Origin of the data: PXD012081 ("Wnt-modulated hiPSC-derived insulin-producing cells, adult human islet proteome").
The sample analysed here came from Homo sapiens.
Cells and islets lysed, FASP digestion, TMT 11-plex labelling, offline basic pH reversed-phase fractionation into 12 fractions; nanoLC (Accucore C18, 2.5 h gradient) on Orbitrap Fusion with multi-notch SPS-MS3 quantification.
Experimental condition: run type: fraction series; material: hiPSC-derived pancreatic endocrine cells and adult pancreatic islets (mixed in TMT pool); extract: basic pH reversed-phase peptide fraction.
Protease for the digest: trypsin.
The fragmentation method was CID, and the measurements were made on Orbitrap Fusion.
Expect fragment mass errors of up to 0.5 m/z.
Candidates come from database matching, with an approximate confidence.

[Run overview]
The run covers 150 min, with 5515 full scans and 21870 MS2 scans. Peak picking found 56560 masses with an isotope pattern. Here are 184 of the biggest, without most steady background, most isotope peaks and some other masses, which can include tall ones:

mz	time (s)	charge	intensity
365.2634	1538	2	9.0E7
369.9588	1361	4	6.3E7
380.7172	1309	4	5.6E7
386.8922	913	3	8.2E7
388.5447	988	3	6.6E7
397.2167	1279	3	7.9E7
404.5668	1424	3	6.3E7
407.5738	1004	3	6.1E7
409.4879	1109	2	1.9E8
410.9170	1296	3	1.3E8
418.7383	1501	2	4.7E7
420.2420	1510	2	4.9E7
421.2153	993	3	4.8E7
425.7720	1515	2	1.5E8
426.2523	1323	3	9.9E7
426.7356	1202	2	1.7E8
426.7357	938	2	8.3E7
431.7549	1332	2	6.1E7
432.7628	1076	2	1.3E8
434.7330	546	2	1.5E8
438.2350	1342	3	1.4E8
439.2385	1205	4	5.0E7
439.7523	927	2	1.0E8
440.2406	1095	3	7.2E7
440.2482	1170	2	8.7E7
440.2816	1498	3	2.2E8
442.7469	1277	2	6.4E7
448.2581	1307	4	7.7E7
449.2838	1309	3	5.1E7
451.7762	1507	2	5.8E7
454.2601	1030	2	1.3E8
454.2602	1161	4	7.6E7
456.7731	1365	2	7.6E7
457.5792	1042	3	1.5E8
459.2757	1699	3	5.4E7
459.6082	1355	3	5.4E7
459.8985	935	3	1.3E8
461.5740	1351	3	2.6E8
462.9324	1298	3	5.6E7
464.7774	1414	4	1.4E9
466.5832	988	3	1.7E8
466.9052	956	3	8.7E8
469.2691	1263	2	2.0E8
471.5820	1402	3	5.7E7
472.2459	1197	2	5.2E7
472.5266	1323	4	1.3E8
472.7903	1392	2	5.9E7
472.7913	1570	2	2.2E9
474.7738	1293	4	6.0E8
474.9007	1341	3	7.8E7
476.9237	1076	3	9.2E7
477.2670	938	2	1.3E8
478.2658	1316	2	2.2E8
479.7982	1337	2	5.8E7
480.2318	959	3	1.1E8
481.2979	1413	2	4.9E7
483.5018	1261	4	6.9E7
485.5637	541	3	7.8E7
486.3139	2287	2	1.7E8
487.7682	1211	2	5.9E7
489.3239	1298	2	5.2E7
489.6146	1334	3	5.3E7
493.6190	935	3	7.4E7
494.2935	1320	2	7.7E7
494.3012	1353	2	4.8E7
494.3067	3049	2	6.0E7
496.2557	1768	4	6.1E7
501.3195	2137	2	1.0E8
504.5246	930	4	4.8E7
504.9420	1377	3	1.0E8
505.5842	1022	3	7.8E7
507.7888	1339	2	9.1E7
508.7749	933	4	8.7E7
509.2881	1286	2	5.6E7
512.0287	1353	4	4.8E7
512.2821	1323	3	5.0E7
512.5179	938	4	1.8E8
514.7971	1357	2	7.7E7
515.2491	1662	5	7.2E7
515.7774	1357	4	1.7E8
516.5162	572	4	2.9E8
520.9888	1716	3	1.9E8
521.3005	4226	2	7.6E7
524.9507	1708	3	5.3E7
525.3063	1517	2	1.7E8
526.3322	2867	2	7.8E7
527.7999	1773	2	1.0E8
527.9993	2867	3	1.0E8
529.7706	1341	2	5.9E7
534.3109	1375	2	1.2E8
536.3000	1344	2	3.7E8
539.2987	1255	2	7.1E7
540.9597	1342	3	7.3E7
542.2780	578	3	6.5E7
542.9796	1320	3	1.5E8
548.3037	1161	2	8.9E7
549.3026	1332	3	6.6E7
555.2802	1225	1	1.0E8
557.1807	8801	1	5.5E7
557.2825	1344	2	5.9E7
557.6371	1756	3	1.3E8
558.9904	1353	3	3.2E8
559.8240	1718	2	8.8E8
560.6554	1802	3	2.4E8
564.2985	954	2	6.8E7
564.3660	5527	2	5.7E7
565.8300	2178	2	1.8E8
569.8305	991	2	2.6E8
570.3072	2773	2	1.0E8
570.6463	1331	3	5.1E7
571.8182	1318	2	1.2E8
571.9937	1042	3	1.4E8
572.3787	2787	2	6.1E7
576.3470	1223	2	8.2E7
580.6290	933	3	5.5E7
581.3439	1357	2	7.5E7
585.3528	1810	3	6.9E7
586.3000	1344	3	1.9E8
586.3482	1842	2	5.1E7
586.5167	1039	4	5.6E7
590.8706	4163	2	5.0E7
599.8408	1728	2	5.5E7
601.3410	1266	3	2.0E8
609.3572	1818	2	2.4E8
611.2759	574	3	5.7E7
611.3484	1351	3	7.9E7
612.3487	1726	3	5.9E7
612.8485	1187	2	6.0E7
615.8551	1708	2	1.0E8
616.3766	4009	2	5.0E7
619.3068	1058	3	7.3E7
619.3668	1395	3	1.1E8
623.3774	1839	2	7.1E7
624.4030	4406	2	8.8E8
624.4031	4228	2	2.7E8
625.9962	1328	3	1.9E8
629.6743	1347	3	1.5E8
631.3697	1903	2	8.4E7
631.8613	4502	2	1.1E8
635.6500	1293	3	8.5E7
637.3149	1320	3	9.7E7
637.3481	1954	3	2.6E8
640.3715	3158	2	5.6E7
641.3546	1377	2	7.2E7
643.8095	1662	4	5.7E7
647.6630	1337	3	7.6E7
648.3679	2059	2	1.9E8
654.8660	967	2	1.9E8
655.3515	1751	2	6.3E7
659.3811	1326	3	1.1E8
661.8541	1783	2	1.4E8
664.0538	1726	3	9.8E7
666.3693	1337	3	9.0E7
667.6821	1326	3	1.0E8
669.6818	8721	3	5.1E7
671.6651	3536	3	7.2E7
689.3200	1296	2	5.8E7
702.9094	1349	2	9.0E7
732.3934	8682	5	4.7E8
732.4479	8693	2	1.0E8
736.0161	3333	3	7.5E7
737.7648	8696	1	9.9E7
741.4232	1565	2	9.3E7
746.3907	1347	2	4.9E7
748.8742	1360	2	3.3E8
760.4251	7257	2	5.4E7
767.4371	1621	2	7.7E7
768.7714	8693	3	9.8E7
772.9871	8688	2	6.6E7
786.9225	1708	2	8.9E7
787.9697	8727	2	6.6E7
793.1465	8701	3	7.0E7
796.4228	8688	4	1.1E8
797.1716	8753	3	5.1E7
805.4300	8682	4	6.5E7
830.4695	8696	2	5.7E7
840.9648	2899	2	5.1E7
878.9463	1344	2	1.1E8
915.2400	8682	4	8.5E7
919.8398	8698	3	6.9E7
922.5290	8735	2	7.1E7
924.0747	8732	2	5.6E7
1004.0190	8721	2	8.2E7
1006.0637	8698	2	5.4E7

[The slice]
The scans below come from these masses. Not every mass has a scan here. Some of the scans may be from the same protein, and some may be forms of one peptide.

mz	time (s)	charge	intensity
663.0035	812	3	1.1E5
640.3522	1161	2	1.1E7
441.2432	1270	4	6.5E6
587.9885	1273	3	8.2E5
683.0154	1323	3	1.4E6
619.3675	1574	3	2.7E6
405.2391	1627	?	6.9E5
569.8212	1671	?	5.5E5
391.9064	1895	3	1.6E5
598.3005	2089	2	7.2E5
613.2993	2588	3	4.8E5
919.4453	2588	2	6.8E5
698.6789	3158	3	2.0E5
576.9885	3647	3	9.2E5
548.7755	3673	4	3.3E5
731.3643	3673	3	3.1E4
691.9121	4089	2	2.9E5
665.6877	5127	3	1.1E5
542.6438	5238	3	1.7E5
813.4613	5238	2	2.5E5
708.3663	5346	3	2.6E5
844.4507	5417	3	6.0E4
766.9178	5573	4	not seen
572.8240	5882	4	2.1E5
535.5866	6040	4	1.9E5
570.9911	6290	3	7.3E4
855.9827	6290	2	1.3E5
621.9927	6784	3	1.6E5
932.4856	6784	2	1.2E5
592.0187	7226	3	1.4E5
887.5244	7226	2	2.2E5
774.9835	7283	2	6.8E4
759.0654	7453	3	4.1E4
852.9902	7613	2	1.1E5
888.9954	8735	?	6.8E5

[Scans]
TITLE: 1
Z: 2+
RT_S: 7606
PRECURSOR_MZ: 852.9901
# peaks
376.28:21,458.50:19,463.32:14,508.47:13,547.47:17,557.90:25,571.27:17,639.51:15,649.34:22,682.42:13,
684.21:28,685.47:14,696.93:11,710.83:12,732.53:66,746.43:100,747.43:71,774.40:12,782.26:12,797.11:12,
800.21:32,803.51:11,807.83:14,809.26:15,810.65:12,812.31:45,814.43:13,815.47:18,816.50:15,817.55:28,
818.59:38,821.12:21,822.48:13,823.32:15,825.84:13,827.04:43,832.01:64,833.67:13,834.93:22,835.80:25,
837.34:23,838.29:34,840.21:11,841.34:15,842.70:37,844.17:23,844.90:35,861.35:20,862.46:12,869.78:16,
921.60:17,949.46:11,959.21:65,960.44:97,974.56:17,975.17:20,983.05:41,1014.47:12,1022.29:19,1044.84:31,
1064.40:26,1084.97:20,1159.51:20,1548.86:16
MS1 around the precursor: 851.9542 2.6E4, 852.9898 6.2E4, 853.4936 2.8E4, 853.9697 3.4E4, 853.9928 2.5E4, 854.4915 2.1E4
Fragment matches: y1 +K(+229.16) = 376.28, y5 = 746.43, y6 +N(+0.98) = 861.35, b3 +(+229.16)-NNL = 571.27, b4 +L = 684.21, b6 +C(+57.02)N(+0.98) = 959.21, p-NH3(2+) = 844.90, y6 iso1 = 862.46
Rank 1: (+229.16)-NNLLC(+57.02)N(+0.98)GLSLK(+229.16) (95%)
From: Exonuclease 3'-5' domain-containing protein 2 (EXD2, Q9NVH0)

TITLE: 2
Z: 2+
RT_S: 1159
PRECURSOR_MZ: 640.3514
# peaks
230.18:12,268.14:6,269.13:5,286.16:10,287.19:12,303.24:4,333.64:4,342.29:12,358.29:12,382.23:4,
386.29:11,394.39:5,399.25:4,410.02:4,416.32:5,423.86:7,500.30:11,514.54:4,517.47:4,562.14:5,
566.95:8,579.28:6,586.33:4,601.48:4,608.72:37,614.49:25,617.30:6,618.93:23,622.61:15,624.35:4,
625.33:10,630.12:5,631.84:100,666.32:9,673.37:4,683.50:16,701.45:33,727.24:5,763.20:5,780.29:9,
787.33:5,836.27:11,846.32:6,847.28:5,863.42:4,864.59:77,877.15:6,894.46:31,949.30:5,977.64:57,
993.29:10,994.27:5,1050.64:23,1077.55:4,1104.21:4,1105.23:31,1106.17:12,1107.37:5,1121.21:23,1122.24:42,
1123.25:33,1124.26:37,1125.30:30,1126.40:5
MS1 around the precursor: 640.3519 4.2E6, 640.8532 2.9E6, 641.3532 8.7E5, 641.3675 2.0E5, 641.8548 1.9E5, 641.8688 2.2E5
Fragment matches: y2 +QR = 303.24, y3 +I = 416.32, y4 +Y = 579.28, y5 +S = 666.32, y6 +N = 780.29, y7 +N = 894.46, b1 +(+229.16)-G = 287.19, b2 +V = 386.29, b3 +N = 500.30, b4 +N = 614.49, b5 +S = 701.45, b6 +Y = 864.59, b7 +I = 977.64, y2-NH3 = 286.16, y3-NH3 = 399.25, b5-H2O = 683.50, a2 = 358.29, a5 = 673.37, p-H2O(2+) = 631.84
Rank 1: (+229.16)-GVNNSYIQR (99%)
From: cGMP-specific 3',5'-cyclic phosphodiesterase (PDE5A, O76074)

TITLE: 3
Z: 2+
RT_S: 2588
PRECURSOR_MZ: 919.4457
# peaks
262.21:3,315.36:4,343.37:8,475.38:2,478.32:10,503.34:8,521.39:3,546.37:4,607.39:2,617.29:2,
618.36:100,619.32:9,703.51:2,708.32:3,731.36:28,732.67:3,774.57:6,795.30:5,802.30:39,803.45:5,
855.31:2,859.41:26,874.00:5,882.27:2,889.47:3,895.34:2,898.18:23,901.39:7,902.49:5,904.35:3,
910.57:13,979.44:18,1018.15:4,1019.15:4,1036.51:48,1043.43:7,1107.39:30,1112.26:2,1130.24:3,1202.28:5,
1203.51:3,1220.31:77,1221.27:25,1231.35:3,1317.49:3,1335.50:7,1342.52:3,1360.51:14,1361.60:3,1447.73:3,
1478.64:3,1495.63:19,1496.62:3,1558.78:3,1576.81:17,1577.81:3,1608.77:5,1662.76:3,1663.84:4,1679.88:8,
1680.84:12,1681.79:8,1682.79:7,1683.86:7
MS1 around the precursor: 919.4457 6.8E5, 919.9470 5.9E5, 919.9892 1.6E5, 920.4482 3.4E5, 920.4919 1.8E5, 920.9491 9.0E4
Fragment matches: y2 +SR = 262.21, y4 +SE = 478.32, y5 +E = 607.39, y6 +T = 708.32, y7 +S = 795.30, y8 +S = 882.27, y9 +P = 979.44, y10 +G = 1036.51, y11 +A = 1107.39, y12 +L = 1220.31, y13 +D = 1335.50, y14 +C(+57.02) = 1495.63, b1 +(+229.16)-L = 343.37, b2 +C(+57.02) = 503.34, b3 +D = 618.36, b4 +L = 731.36, b5 +A = 802.30, b6 +G = 859.41, b8 +PS = 1043.43, b11 +STE = 1360.51, b12 +S = 1447.73, b13 +E = 1576.81, b14 +S = 1663.84, y13-H2O = 1317.49, y14-NH3 = 1478.64, b11-H2O = 1342.52, b13-H2O = 1558.78, a1 = 315.36, a2 = 475.38, a4 = 703.51, a5 = 774.57, p-H2O(2+) = 910.57, b3 iso1 = 619.32, b5 iso1 = 803.45, y12 iso1 = 1221.27, b11 iso1 = 1361.60, y14 iso1 = 1496.62, b13 iso1 = 1577.81
Rank 1: (+229.16)-LC(+57.02)DLAGPSSTESESR (99%)
From: Brefeldin A-inhibited guanine nucleotide-exchange protein 3 (ARFGEF3, Q5TH69)

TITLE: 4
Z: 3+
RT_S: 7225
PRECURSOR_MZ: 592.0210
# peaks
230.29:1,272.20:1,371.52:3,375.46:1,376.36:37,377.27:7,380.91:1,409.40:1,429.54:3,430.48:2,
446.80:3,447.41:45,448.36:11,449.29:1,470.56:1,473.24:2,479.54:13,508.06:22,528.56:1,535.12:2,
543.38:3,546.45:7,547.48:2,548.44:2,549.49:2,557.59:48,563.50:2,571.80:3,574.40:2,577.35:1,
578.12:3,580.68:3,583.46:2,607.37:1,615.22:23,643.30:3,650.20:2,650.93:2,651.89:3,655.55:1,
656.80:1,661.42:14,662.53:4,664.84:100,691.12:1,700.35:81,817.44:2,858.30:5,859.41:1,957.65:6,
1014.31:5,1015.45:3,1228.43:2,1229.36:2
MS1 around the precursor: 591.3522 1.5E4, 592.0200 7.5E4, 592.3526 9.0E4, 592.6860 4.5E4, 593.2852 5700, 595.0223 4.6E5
Fragment matches: y1 +K(+229.16) = 376.36, y2 +A = 447.41, y3 +V = 546.45, y4 +D = 661.42, b7 = 957.65, b7(2+) = 479.54, b8(2+) +G = 508.06, b9(2+) +V = 557.59, b10(2+) +D = 615.22, b11(2+) +V = 664.84, b12(2+) +A = 700.35, b9-H2O(2+) = 548.44, y1 iso1 = 377.27, y2 iso1 = 448.36, y3 iso1 = 547.48, y4 iso1 = 662.53
Rank 1: (+229.16)-ATLVDEVGVDVAK(+229.16) (90%)
From: Trifunctional enzyme subunit alpha, mitochondrial (HADHA, P40939)

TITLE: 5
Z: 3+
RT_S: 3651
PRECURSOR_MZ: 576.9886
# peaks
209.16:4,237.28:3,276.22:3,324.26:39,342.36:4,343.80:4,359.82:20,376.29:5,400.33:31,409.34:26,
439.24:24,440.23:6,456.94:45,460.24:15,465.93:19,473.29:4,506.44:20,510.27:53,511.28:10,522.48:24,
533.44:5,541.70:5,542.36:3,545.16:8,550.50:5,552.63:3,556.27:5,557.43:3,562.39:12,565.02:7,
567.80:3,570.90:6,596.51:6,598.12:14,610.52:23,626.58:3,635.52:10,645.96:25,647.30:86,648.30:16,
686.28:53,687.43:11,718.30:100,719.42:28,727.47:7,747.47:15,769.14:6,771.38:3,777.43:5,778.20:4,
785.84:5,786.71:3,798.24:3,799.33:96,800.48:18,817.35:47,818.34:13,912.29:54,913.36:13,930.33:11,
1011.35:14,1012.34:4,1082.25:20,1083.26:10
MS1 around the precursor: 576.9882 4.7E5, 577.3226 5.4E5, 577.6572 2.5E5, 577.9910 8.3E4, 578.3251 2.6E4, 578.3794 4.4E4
Fragment matches: y2 +TR = 276.22, y3 +Y = 439.24, y4 +A = 510.27, y5 +H = 647.30, y5(2+) = 324.26, y6 +A = 718.30, y6(2+) = 359.82, y7 +V = 817.35, y7(2+) = 409.34, y8 +L = 930.33, y8(2+) = 465.93, y9(2+) +L = 522.48, y11(2+) +PE = 635.52, b2 +(+229.16)-TE = 460.24, b4 +PE = 686.28, b5 +L = 799.33, b6(2+) +L = 456.94, b7(2+) +V = 506.44, b8(2+) +A = 541.70, b9(2+) +H = 610.52, b10(2+) +A = 645.96, b11(2+) +Y = 727.47, a5 = 771.38, b5(2+) or y7-H2O(2+) = 400.33, y3 iso1 = 440.23, y4 iso1 = 511.28, y5 iso1 = 648.30, b4 iso1 = 687.43, y6 iso1 = 719.42, b5 iso1 = 800.48, y7 iso1 = 818.34
Rank 1: (+229.16)-TEPELLVAHAYTR (99%)
From: Heme oxygenase 1 (HMOX1, P09601)

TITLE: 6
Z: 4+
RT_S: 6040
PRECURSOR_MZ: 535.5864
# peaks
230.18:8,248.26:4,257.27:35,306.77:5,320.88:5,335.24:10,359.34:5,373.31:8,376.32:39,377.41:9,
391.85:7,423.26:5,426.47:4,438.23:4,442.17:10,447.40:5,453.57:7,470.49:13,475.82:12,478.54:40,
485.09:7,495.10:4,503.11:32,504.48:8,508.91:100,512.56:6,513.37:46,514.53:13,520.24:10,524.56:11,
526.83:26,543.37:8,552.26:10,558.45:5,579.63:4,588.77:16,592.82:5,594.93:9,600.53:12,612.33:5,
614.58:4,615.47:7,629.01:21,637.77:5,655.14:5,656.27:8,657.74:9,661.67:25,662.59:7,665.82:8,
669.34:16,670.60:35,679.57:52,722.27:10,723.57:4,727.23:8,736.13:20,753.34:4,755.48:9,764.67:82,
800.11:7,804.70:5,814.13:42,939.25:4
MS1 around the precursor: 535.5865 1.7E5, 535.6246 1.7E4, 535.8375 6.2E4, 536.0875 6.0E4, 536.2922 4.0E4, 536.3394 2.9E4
Fragment matches: y1 +K(+229.16) = 376.32, y2 +H = 513.37, y2(2+) = 257.27, y3 +V = 612.33, y4 +G = 669.34, y4(2+) = 335.24, y9(2+) = 592.82, b5(2+) = 478.54, b6(2+) +P = 526.83, b7(2+) +F = 600.53, b8(2+) +G = 629.01, b9(2+) +T = 679.57, b10(2+) +L = 736.13, b11(2+) +G = 764.67, b12(2+) +V = 814.13, b13(3+) +H = 588.77, b9-H2O(2+) = 670.60, b11-H2O(2+) = 755.48, y1 iso1 = 377.41, y2 iso1 = 514.53
Rank 1: (+229.16)-TGK(+229.16)PLPFGTLGVHK(+229.16) (99%)
From: DNA ligase 3 (LIG3, P49916)

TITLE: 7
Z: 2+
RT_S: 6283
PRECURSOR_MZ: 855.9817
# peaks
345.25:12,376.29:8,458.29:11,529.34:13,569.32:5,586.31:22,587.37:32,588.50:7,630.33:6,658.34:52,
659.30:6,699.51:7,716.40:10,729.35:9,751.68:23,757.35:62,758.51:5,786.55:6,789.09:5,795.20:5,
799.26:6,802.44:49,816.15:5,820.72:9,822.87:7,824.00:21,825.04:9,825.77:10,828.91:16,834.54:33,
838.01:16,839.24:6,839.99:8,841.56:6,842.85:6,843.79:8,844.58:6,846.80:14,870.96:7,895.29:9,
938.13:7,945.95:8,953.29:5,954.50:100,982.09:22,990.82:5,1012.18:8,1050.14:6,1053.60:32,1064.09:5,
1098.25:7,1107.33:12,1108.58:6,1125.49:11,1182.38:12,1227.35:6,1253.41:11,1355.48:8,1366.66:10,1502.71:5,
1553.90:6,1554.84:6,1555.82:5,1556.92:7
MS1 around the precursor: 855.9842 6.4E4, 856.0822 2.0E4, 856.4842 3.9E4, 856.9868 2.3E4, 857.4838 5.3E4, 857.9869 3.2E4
Fragment matches: y5 = 586.31, y6 +I = 699.51, y7 +S = 786.55, y9 +PA = 954.50, y10 +V = 1053.60, y13 +LAE = 1366.66, b1 +(+229.16)-D = 345.25, b2 +L = 458.29, b3 +A = 529.34, b4 +E = 658.34, b5 +V = 757.35, b9 = 1125.49, y5-NH3 = 569.32, b9-NH3 = 1108.58, a4 = 630.33, a5 = 729.35, p-H2O(2+) = 846.80, b4 iso1 = 659.30, b5 iso1 = 758.51
Rank 1: (+229.16)-DLAEVPASIPVNTR (99%)
From: Leucine-rich repeat-containing protein 4B (LRRC4B, Q9NT99)

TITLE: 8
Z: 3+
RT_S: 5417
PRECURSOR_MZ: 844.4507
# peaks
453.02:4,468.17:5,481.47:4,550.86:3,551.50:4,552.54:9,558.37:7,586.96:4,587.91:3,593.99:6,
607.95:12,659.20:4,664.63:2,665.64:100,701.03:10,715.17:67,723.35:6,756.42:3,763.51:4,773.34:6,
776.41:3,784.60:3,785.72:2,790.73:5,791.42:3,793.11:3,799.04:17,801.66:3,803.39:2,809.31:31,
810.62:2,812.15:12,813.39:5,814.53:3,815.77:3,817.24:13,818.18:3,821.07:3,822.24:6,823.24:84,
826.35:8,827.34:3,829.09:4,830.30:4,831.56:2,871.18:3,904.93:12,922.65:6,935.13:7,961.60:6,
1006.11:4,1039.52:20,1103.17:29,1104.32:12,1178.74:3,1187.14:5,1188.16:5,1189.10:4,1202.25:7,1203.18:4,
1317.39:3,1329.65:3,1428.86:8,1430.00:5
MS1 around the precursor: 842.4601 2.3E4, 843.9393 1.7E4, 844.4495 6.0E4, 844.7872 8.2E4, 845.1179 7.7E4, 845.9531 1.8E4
Fragment matches: y6 = 723.35, y10 = 1103.17, y10(2+) = 552.54, b3 +(+229.16)-K(+229.16)GF = 791.42, b5 +IG = 961.60, b8(2+) +PGV = 607.95, b9 +D = 1329.65, b9(2+) = 665.64, b10 +V = 1428.86, b10(2+) = 715.17, b12(2+) +PA = 799.04, b14(2+) +PD = 904.93, y10 iso1 = 1104.32, b10 iso1 = 1430.00
Rank 1: (+229.16)-K(+229.16)GFIGPGVDVPAPDM(+15.99)NTGER (99%)
From: Glutamate dehydrogenase 2, mitochondrial (GLUD2, P49448)

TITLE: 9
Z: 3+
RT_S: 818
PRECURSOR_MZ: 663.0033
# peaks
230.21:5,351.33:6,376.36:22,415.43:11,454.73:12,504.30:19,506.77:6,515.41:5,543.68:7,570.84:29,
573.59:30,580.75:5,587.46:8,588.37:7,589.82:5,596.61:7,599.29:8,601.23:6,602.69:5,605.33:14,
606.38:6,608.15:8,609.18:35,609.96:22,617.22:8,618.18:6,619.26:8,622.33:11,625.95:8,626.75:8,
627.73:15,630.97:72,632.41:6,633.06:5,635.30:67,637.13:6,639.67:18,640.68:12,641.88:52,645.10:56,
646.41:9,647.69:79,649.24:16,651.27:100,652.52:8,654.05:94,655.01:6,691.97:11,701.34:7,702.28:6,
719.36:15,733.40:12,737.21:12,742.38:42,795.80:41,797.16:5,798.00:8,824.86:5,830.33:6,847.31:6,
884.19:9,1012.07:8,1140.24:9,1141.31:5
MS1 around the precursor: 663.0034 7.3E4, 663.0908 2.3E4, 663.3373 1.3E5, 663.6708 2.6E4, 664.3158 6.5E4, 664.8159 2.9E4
Fragment matches: y1 +K(+229.16) = 376.36, y2 +Q = 504.30, y3 +T = 605.33, y4 +N = 719.36, y5 +Q = 847.31, b3 +(+229.16)-EYS = 609.18, b4 +Q = 737.21, b6(2+) +M(+15.99)Q = 506.77, b7(2+) +Q = 570.84, b9(2+) +QN = 691.97, b10(2+) +T = 742.38, y4-H2O = 701.34, y5-NH3 = 830.33, y8-NH3(2+) or y8-H2O(2+) = 617.22, y8(2+) or b8-H2O(2+) = 625.95, y10(2+) or b10-H2O(2+) = 733.40, y3 iso1 = 606.38
Rank 1: (+229.16)-EYSQM(+15.99)QQQNTQK(+229.16) (99%)
From: PHD finger protein 10 (PHF10, Q8WUB8)

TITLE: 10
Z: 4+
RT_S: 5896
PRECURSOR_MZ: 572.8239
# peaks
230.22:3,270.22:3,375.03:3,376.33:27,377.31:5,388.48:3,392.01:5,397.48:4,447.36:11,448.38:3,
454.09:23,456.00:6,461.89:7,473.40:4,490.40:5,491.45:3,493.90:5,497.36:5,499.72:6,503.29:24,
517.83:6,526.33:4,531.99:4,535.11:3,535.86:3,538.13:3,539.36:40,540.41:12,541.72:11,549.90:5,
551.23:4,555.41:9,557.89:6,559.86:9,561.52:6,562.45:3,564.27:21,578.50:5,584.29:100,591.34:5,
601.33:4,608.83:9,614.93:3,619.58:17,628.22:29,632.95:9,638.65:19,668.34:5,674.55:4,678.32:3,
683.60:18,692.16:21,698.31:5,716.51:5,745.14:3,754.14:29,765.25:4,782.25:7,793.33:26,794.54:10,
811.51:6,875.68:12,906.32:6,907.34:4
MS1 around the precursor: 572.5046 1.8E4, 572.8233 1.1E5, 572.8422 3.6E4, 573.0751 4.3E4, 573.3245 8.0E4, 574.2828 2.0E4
Fragment matches: y1 +K(+229.16) = 376.33, y2 +Y = 539.36, y3 +E = 668.34, y4 +N = 782.25, y6(2+) +DK(+229.16) = 628.22, y7(2+) +Q = 692.16, b2 +(+229.16)-LF = 490.40, b3 +T = 591.34, b4 +S = 678.32, b5 +D = 793.33, b6(2+) +L = 454.09, b9(2+) +QDK(+229.16) = 754.14, b11(2+) +NE = 875.68, y1 iso1 = 377.31, y2 iso1 = 540.41
Rank 1: (+229.16)-LFTSDLQDK(+229.16)NEYK(+229.16) (99%)
From: Nucleoporin Nup37 (NUP37, Q8NFH4)

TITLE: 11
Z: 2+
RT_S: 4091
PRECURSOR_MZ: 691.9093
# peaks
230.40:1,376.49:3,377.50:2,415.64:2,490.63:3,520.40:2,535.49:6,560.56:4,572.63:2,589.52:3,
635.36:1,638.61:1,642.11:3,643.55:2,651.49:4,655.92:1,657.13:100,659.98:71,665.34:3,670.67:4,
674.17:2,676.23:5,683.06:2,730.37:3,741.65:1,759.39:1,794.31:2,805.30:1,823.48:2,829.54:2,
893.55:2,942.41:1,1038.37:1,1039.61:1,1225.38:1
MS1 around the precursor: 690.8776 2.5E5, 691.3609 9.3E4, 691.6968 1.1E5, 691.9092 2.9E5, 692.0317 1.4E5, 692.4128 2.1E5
Fragment matches: y1 +K(+229.16) = 376.49, y3 +PS = 560.56, b2 +(+229.16)-FL = 490.63, b3 +V = 589.52, p-H2O(2+) = 683.06
Rank 1: (+229.16)-FLVSM(+15.99)PSK(+229.16) (90%)
From: Probable RNA-binding protein EIF1AD (EIF1AD, Q8N9N8)

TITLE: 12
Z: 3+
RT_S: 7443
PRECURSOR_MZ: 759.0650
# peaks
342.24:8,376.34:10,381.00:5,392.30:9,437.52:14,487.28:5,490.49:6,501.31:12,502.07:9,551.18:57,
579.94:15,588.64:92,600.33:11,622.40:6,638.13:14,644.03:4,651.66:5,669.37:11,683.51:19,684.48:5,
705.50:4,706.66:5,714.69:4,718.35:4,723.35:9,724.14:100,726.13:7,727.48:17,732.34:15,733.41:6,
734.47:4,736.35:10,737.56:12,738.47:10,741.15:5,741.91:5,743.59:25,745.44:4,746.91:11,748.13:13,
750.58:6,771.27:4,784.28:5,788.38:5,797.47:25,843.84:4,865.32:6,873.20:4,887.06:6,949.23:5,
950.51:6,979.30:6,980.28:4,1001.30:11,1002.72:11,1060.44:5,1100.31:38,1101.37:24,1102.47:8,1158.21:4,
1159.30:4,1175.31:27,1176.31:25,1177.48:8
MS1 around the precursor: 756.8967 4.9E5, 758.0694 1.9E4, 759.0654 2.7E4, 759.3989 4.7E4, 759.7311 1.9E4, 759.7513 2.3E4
Fragment matches: y4 = 736.35, y5 +E = 865.32, y6 +N = 979.30, y8 +PV = 1175.31, y8(2+) = 588.64, y9(2+) +V = 638.13, b2 +(+229.16)-EQ = 487.28, b3 +I = 600.33, b5 +C(+57.02)L = 873.20, b6 +Q = 1001.30, b6(2+) = 501.31, b7 +V = 1100.31, b7(2+) = 551.18, y6 iso1 = 980.28, b7 iso1 = 1101.37, y8 iso1 = 1176.31
Rank 1: (+229.16)-EQIC(+57.02)LQVPVNENDMK(+229.16) (99%)
From: 5-formyltetrahydrofolate cyclo-ligase (MTHFS, P49914)

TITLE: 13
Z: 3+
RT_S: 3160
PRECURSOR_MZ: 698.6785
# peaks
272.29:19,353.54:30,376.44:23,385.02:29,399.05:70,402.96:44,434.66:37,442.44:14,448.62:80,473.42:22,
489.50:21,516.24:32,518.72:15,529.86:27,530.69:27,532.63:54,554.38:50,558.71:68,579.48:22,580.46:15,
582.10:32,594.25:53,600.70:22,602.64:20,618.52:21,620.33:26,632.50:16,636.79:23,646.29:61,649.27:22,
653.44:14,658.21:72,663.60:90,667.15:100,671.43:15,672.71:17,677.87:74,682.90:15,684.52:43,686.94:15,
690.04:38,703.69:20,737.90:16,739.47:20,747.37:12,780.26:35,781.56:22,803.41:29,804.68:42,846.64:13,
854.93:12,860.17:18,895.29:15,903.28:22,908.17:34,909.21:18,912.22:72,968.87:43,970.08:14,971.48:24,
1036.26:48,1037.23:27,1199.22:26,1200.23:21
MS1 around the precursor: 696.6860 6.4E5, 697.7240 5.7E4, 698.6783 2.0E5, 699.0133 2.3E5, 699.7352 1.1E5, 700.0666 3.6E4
Fragment matches: y5 = 620.33, y6 +C(+57.02) = 780.26, y7 +Q = 908.17, y9 +GA = 1036.26, y9(2+) = 518.72, y10 +Y = 1199.22, y10(2+) = 600.70, b6 = 895.29, b7(2+) +Y = 529.86, b8(2+) +G = 558.71, b9(2+) +A = 594.25, b10(2+) +Q = 658.21, b11(2+) +C(+57.02) = 737.90, b13(2+) +FS = 854.93, b14(2+) +N = 912.22, y7 iso1 = 909.21, y9 iso1 = 1037.23, y10 iso1 = 1200.23
Rank 1: (+229.16)-VLHGC(+57.02)VYGAQC(+57.02)FSNPR (99%)
From: Ral GTPase-activating protein subunit alpha-1 (RALGAPA1, Q6GYQ0)

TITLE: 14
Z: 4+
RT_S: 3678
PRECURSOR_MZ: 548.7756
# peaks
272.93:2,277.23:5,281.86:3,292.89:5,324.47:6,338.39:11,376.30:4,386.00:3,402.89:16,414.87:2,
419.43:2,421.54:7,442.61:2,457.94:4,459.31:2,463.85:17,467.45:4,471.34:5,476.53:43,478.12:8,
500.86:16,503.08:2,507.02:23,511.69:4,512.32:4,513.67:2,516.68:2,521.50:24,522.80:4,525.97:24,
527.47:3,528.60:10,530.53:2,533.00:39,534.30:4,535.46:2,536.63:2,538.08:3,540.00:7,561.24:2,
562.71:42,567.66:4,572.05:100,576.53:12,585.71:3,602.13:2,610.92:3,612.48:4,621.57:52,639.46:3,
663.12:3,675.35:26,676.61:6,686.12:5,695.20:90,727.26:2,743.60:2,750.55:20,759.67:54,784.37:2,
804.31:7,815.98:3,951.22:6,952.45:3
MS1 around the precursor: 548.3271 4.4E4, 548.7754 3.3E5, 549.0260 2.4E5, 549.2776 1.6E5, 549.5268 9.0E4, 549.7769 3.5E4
Fragment matches: y9(2+) = 521.50, y10(2+) +T = 572.05, y11(2+) +V = 621.57, y12(2+) +M(+15.99) = 695.20, y12(3+) = 463.85, y13(2+) +E = 759.67, y13(3+) = 507.02, y14(2+) +I = 815.98, b4 = 675.35, b4(2+) = 338.39, b5 +E = 804.31, b5(2+) = 402.89, b7(2+) +M(+15.99)V = 525.97, b8(2+) +T = 576.53, y13-H2O(2+) = 750.55, a3 = 534.30, y13-H2O(3+) or y13-NH3(3+) = 500.86
Rank 1: (+229.16)-ATC(+57.02)IEM(+15.99)VTSLAYTHHGR (99%)
From: 26S proteasome non-ATPase regulatory subunit 5 (PSMD5, Q16401)

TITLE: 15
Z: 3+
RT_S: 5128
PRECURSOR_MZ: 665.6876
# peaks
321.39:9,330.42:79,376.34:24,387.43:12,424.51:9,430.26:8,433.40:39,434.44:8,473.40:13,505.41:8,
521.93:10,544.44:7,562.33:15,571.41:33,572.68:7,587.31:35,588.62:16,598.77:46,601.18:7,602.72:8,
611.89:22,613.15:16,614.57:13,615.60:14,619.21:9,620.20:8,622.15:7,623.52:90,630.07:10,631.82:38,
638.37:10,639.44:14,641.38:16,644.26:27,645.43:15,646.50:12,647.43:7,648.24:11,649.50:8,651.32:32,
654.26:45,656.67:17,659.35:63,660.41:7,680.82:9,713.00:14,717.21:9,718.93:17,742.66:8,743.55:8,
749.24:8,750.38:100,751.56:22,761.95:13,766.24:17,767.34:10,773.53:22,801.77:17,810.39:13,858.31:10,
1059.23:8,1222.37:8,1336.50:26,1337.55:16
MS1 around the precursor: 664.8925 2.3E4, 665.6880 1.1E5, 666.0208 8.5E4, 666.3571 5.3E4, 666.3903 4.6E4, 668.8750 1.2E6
Fragment matches: nothing assigned
Rank 1: no reliable match

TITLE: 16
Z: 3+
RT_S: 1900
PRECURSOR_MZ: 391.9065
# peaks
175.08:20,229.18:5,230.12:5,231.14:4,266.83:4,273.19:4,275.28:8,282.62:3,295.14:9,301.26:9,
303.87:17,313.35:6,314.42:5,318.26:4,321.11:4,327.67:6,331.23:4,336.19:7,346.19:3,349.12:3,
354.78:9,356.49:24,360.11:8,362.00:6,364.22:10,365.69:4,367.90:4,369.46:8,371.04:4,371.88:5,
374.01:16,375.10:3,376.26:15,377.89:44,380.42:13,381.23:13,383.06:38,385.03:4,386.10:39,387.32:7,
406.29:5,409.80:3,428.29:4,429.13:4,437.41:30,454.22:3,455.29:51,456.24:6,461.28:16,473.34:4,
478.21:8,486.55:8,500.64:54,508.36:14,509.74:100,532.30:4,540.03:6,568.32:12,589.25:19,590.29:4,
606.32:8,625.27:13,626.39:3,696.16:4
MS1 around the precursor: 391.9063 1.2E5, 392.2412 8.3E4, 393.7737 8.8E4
Fragment matches: y1 +R = 175.08, y2 +R = 331.23, y3 +F = 478.21, y4(2+) +A = 275.28, y5 +G = 606.32, y5(2+) = 303.87, y8(2+) +PGL = 437.41, b1 +(+229.16)-A = 301.26, b3 +PG = 455.29, b4 +L = 568.32, b5 +G = 625.27, b8(2+) +AFR = 500.64, y3-NH3 = 461.28, y5-NH3 = 589.25, a1 = 273.19, p-H2O(3+) = 386.10, b3 iso1 = 456.24, y5-NH3 iso1 = 590.29, b5 iso1 = 626.39
Rank 1: (+229.16)-APGLGAFRR (99%)
From: DNA-dependent protein kinase catalytic subunit (PRKDC, P78527)

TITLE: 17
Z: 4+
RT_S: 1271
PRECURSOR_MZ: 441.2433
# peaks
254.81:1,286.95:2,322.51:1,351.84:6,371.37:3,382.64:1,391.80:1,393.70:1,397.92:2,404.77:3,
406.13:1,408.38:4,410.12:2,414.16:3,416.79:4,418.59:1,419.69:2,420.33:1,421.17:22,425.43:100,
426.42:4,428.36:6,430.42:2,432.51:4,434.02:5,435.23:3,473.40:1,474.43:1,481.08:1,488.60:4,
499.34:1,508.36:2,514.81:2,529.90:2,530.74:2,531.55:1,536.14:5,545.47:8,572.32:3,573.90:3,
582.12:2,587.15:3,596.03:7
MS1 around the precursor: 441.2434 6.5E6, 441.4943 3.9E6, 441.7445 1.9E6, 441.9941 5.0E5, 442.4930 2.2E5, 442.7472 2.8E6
Fragment matches: y4 = 572.32, b5(2+) = 545.47
Rank 1: (+229.16)-K(+229.16)DLC(+57.02)NTHLM(+15.99)R (99%)
From: DNA-dependent protein kinase catalytic subunit (PRKDC, P78527)

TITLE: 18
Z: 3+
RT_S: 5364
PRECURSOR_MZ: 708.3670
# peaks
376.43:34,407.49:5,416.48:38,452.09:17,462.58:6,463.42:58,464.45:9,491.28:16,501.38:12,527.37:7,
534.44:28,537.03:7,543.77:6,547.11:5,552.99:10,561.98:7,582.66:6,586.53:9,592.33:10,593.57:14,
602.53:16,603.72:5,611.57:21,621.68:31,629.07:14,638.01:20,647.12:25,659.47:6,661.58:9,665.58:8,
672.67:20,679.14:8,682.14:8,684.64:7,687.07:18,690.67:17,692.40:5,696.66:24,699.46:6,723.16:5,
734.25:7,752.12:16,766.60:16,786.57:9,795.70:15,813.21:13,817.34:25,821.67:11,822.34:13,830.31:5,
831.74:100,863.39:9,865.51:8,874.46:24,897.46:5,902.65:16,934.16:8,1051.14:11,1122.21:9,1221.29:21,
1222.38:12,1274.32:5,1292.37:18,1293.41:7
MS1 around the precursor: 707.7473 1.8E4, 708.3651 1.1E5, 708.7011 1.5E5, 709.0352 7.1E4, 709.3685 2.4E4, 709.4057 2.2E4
Fragment matches: y1 +K(+229.16) = 376.43, y2 +S = 463.42, y3 +A = 534.44, y4 +S = 621.68, y6 +PL = 831.74, y6(2+) = 416.48, y7 +A = 902.65, y7(2+) = 452.09, y8(2+) +V = 501.38, y9(2+) +A = 537.03, y10(2+) +V = 586.53, y12(2+) +TA = 672.67, y13(2+) +T = 723.16, y14(2+) +S = 766.60, y15(2+) +T = 817.34, y16(2+) +C(+57.02) = 897.46, b4 = 491.28, b5 +T = 592.33, b6 +S = 679.14, b11(2+) = 561.98, b12(2+) +V = 611.57, b13(2+) +A = 647.12, b15(2+) +PL = 752.12, b16(2+) +S = 795.70, b18(2+) +AS = 874.46, b8-H2O = 863.39, b11-H2O(2+) = 552.99, b12-H2O(2+) = 602.53, b13-H2O(2+) = 638.01, b16-H2O(2+) = 786.57, b18-H2O(2+) = 865.51, y2 iso1 = 464.45
Rank 1: (+42.01)-SSNC(+57.02)TSTTAVAVAPLSASK(+229.16) (99%)
From: Phosphatidylinositol 5-phosphate 4-kinase type-2 beta (PIP4K2B, P78356)

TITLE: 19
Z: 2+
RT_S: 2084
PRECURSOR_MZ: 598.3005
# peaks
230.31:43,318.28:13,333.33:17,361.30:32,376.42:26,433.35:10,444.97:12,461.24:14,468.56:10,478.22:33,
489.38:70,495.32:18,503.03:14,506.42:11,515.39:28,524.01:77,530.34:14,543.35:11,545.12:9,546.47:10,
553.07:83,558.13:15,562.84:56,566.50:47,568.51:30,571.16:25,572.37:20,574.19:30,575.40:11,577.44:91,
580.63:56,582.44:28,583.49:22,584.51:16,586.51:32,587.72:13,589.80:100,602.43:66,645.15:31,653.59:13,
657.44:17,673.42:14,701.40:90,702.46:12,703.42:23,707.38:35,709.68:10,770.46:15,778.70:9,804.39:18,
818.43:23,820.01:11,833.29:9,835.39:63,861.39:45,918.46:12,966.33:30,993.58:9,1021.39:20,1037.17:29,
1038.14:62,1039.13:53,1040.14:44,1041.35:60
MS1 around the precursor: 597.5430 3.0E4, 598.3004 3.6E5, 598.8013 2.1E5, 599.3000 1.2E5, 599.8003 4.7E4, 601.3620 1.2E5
Fragment matches: y3 +C(+57.02)C(+57.02)R = 495.32, y5 +LV = 707.38, y6 +Q = 835.39, b1 +(+229.16)-M = 361.30, b2 +Q = 489.38, b3 +L = 602.43, b4 +V = 701.40, b5 +C(+57.02) = 861.39, b6 +C(+57.02) = 1021.39, y6-NH3 = 818.43, a1 = 333.33, a2 = 461.24, a4 = 673.42, b4 iso1 = 702.46
Rank 1: (+229.16)-MQLVC(+57.02)C(+57.02)R (99%)
From: DNA-dependent protein kinase catalytic subunit (PRKDC, P78527)

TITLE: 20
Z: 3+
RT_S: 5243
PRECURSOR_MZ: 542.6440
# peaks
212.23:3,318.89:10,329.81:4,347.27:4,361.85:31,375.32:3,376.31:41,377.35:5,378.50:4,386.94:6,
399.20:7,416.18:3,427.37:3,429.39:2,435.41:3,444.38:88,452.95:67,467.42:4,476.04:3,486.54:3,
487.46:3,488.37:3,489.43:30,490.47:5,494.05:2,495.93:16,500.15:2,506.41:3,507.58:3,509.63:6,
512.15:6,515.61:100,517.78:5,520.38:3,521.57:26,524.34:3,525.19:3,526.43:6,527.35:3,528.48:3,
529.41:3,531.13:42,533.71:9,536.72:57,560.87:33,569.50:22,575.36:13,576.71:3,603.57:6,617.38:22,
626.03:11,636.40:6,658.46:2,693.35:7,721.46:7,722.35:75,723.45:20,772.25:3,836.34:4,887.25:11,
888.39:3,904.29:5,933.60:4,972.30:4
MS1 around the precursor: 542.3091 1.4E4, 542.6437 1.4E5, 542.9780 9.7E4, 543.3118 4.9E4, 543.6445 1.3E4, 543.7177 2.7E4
Fragment matches: y1 +K(+229.16) = 376.31, y2 +L = 489.43, y3 +M(+15.99) = 636.40, y3(2+) = 318.89, y4 +G = 693.35, y6(2+) +PN = 452.95, y7(2+) +M(+15.99) = 526.43, b3 +(+229.16)-VFV = 575.36, b4 +M(+15.99) = 722.35, b4(2+) = 361.85, b6 +PN = 933.60, b7(2+) +G = 495.93, b8(2+) +M(+15.99) = 569.50, b9(2+) +L = 626.03, p-H2O(3+) = 536.72, y1 iso1 = 377.35, y2 iso1 = 490.47, b4 iso1 = 723.45
Rank 1: (+229.16)-VFVM(+15.99)PNGM(+15.99)LK(+229.16) (99%)
From: Proteasome activator complex subunit 3 (PSME3, P61289)

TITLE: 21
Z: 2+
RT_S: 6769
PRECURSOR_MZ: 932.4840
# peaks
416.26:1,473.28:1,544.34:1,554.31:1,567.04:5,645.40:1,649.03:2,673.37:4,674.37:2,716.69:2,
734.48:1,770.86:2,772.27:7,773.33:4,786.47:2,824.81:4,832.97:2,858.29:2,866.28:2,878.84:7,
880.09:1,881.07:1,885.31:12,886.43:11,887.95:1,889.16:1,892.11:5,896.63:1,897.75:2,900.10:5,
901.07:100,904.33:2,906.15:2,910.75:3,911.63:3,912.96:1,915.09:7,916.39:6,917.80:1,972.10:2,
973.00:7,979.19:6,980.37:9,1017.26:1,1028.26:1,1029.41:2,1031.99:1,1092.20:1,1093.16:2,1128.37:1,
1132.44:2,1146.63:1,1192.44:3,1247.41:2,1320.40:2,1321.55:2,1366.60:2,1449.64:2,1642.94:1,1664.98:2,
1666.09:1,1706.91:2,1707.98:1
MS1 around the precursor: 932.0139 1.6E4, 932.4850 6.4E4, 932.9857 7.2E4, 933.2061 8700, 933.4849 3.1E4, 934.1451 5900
Fragment matches: y8 = 979.19, y11 +EVI = 1320.40, b3 +(+229.16)-WQE = 673.37, b4 +V = 772.27, b5 +I = 885.31, b3 iso1 = 674.37, b4 iso1 = 773.33, y11 iso1 = 1321.55
Rank 1: (+229.16)-WQEVIPYTPAM(+15.99)QR (90%)
From: Heme oxygenase 1 (HMOX1, P09601)

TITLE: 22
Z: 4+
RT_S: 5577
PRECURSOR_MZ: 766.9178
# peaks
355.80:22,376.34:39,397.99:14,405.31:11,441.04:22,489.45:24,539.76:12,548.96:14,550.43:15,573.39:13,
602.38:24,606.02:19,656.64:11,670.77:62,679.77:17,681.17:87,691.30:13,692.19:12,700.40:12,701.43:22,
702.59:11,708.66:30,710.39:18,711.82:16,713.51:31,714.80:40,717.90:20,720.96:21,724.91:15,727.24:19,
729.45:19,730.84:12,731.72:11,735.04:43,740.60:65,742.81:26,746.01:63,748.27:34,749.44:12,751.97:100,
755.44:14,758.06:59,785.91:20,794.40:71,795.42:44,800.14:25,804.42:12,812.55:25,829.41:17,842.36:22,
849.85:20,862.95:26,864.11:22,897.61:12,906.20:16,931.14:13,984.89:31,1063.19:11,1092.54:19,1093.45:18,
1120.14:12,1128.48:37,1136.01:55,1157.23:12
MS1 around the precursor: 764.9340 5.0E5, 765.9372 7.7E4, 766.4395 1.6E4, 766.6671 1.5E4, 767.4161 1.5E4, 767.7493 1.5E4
Fragment matches: y1 +K(+229.16) = 376.34, y3 +SS = 550.43, y5 +PF = 794.40, y9(2+) = 748.27, y10(2+) +E = 812.55, y11(2+) +T = 862.95, y13(2+) +NE = 984.89, y15(2+) +SE = 1092.54, y16(2+) +A = 1128.48, b3 +(+229.16)-ELT = 573.39, b4 +H = 710.39, b4(2+) = 355.80, b5(2+) +V = 405.31, b6(2+) +A = 441.04, b8(2+) +SE = 548.96, b9(2+) +N = 606.02, b10(2+) +E = 670.77, b11(2+) +T = 720.96, b15(3+) = 714.80, b16(2+) +E = 1136.01, y5 iso1 = 795.42
Rank 1: (+229.16)-ELTHVASENETELK(+229.16)TEPFSSK(+229.16) as its M+1 isotope (85%); (+229.16)-ELTHVASEN(+0.98)ETELK(+229.16)TEPFSSK(+229.16) (15%)
Deamidation and a 13C precursor both add about 1 Da.
From: Transport and Golgi organization protein 6 homolog (TANGO6, Q9C0B7)

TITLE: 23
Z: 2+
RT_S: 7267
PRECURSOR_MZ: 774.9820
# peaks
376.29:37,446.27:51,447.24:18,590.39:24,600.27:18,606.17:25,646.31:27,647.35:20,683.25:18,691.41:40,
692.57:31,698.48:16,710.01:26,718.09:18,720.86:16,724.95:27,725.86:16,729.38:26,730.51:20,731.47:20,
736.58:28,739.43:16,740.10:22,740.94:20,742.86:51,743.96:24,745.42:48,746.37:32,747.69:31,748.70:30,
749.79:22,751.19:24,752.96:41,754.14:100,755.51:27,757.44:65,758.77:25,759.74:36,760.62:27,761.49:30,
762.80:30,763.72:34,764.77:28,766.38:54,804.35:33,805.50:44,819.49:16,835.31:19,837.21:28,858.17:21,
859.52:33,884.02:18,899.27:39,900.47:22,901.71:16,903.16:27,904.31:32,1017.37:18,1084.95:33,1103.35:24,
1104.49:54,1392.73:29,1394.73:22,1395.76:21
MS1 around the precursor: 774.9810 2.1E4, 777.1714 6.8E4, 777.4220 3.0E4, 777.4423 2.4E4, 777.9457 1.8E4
Fragment matches: y1 +K(+229.16) = 376.29, y3 +TL = 590.39, y4 +T = 691.41, y5 +L = 804.35, b2 +(+229.16)-TD = 446.27, b4 +SL = 646.31, b5 +V = 745.42, b2 iso1 = 447.24
Rank 1: (+229.16)-TDSLVLTTLK(+229.16) (98%)
From: Sterol regulatory element-binding protein 2 (SREBF2, Q12772)

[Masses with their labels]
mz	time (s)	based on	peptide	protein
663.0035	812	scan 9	(+229.16)-EYSQM(+15.99)QQQNTQK(+229.16)	PHF10
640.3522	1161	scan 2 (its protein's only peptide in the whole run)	(+229.16)-GVNNSYIQR	PDE5A (rests on one peptide)
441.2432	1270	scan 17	(+229.16)-K(+229.16)DLC(+57.02)NTHLM(+15.99)R	PRKDC
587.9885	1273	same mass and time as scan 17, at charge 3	(+229.16)-K(+229.16)DLC(+57.02)NTHLM(+15.99)R	PRKDC
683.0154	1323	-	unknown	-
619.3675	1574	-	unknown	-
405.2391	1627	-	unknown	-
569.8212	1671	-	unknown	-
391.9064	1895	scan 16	(+229.16)-APGLGAFRR	PRKDC
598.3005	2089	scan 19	(+229.16)-MQLVC(+57.02)C(+57.02)R	PRKDC
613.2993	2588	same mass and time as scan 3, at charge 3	(+229.16)-LC(+57.02)DLAGPSSTESESR	ARFGEF3
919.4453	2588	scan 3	(+229.16)-LC(+57.02)DLAGPSSTESESR	ARFGEF3
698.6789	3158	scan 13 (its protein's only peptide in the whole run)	(+229.16)-VLHGC(+57.02)VYGAQC(+57.02)FSNPR	RALGAPA1 (rests on one peptide)
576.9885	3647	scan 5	(+229.16)-TEPELLVAHAYTR	HMOX1
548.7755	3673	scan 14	(+229.16)-ATC(+57.02)IEM(+15.99)VTSLAYTHHGR	PSMD5
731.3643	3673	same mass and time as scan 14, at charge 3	(+229.16)-ATC(+57.02)IEM(+15.99)VTSLAYTHHGR	PSMD5
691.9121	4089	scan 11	(+229.16)-FLVSM(+15.99)PSK(+229.16)	EIF1AD
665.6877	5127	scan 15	unknown	-
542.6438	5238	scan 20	(+229.16)-VFVM(+15.99)PNGM(+15.99)LK(+229.16)	PSME3
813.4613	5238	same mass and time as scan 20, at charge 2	(+229.16)-VFVM(+15.99)PNGM(+15.99)LK(+229.16)	PSME3
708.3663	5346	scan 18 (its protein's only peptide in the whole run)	(+42.01)-SSNC(+57.02)TSTTAVAVAPLSASK(+229.16)	PIP4K2B (rests on one peptide)
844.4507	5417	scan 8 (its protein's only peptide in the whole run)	(+229.16)-K(+229.16)GFIGPGVDVPAPDM(+15.99)NTGER	GLUD2 (rests on one peptide)
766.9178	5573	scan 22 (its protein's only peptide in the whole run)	(+229.16)-ELTHVASENETELK(+229.16)TEPFSSK(+229.16) as its M+1 isotope	TANGO6 (rests on one peptide)
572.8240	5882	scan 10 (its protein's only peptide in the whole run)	(+229.16)-LFTSDLQDK(+229.16)NEYK(+229.16)	NUP37 (rests on one peptide)
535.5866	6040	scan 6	(+229.16)-TGK(+229.16)PLPFGTLGVHK(+229.16)	LIG3
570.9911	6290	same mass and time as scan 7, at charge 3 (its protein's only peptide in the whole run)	(+229.16)-DLAEVPASIPVNTR	LRRC4B (rests on one peptide)
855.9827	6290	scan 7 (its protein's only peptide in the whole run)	(+229.16)-DLAEVPASIPVNTR	LRRC4B (rests on one peptide)
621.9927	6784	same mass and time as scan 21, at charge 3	(+229.16)-WQEVIPYTPAM(+15.99)QR	HMOX1
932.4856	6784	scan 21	(+229.16)-WQEVIPYTPAM(+15.99)QR	HMOX1
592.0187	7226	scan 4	(+229.16)-ATLVDEVGVDVAK(+229.16)	HADHA
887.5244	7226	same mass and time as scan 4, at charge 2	(+229.16)-ATLVDEVGVDVAK(+229.16)	HADHA
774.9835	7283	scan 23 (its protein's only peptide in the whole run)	(+229.16)-TDSLVLTTLK(+229.16)	SREBF2 (rests on one peptide)
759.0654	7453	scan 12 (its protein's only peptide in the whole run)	(+229.16)-EQIC(+57.02)LQVPVNENDMK(+229.16)	MTHFS (rests on one peptide)
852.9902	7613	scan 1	(+229.16)-NNLLC(+57.02)N(+0.98)GLSLK(+229.16)	EXD2
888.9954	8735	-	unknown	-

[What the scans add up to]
- Scans 5 and 21: 2 peptides of Heme oxygenase 1 (HMOX1, P09601). These scans cover residues 101-113 and 124-136 of its 288 residues.
- Scans 16, 17 and 19: 3 peptides of DNA-dependent protein kinase catalytic subunit (PRKDC, P78527). These scans cover residues 453-459, 1361-1370 and 3622-3630 of its 4128 residues.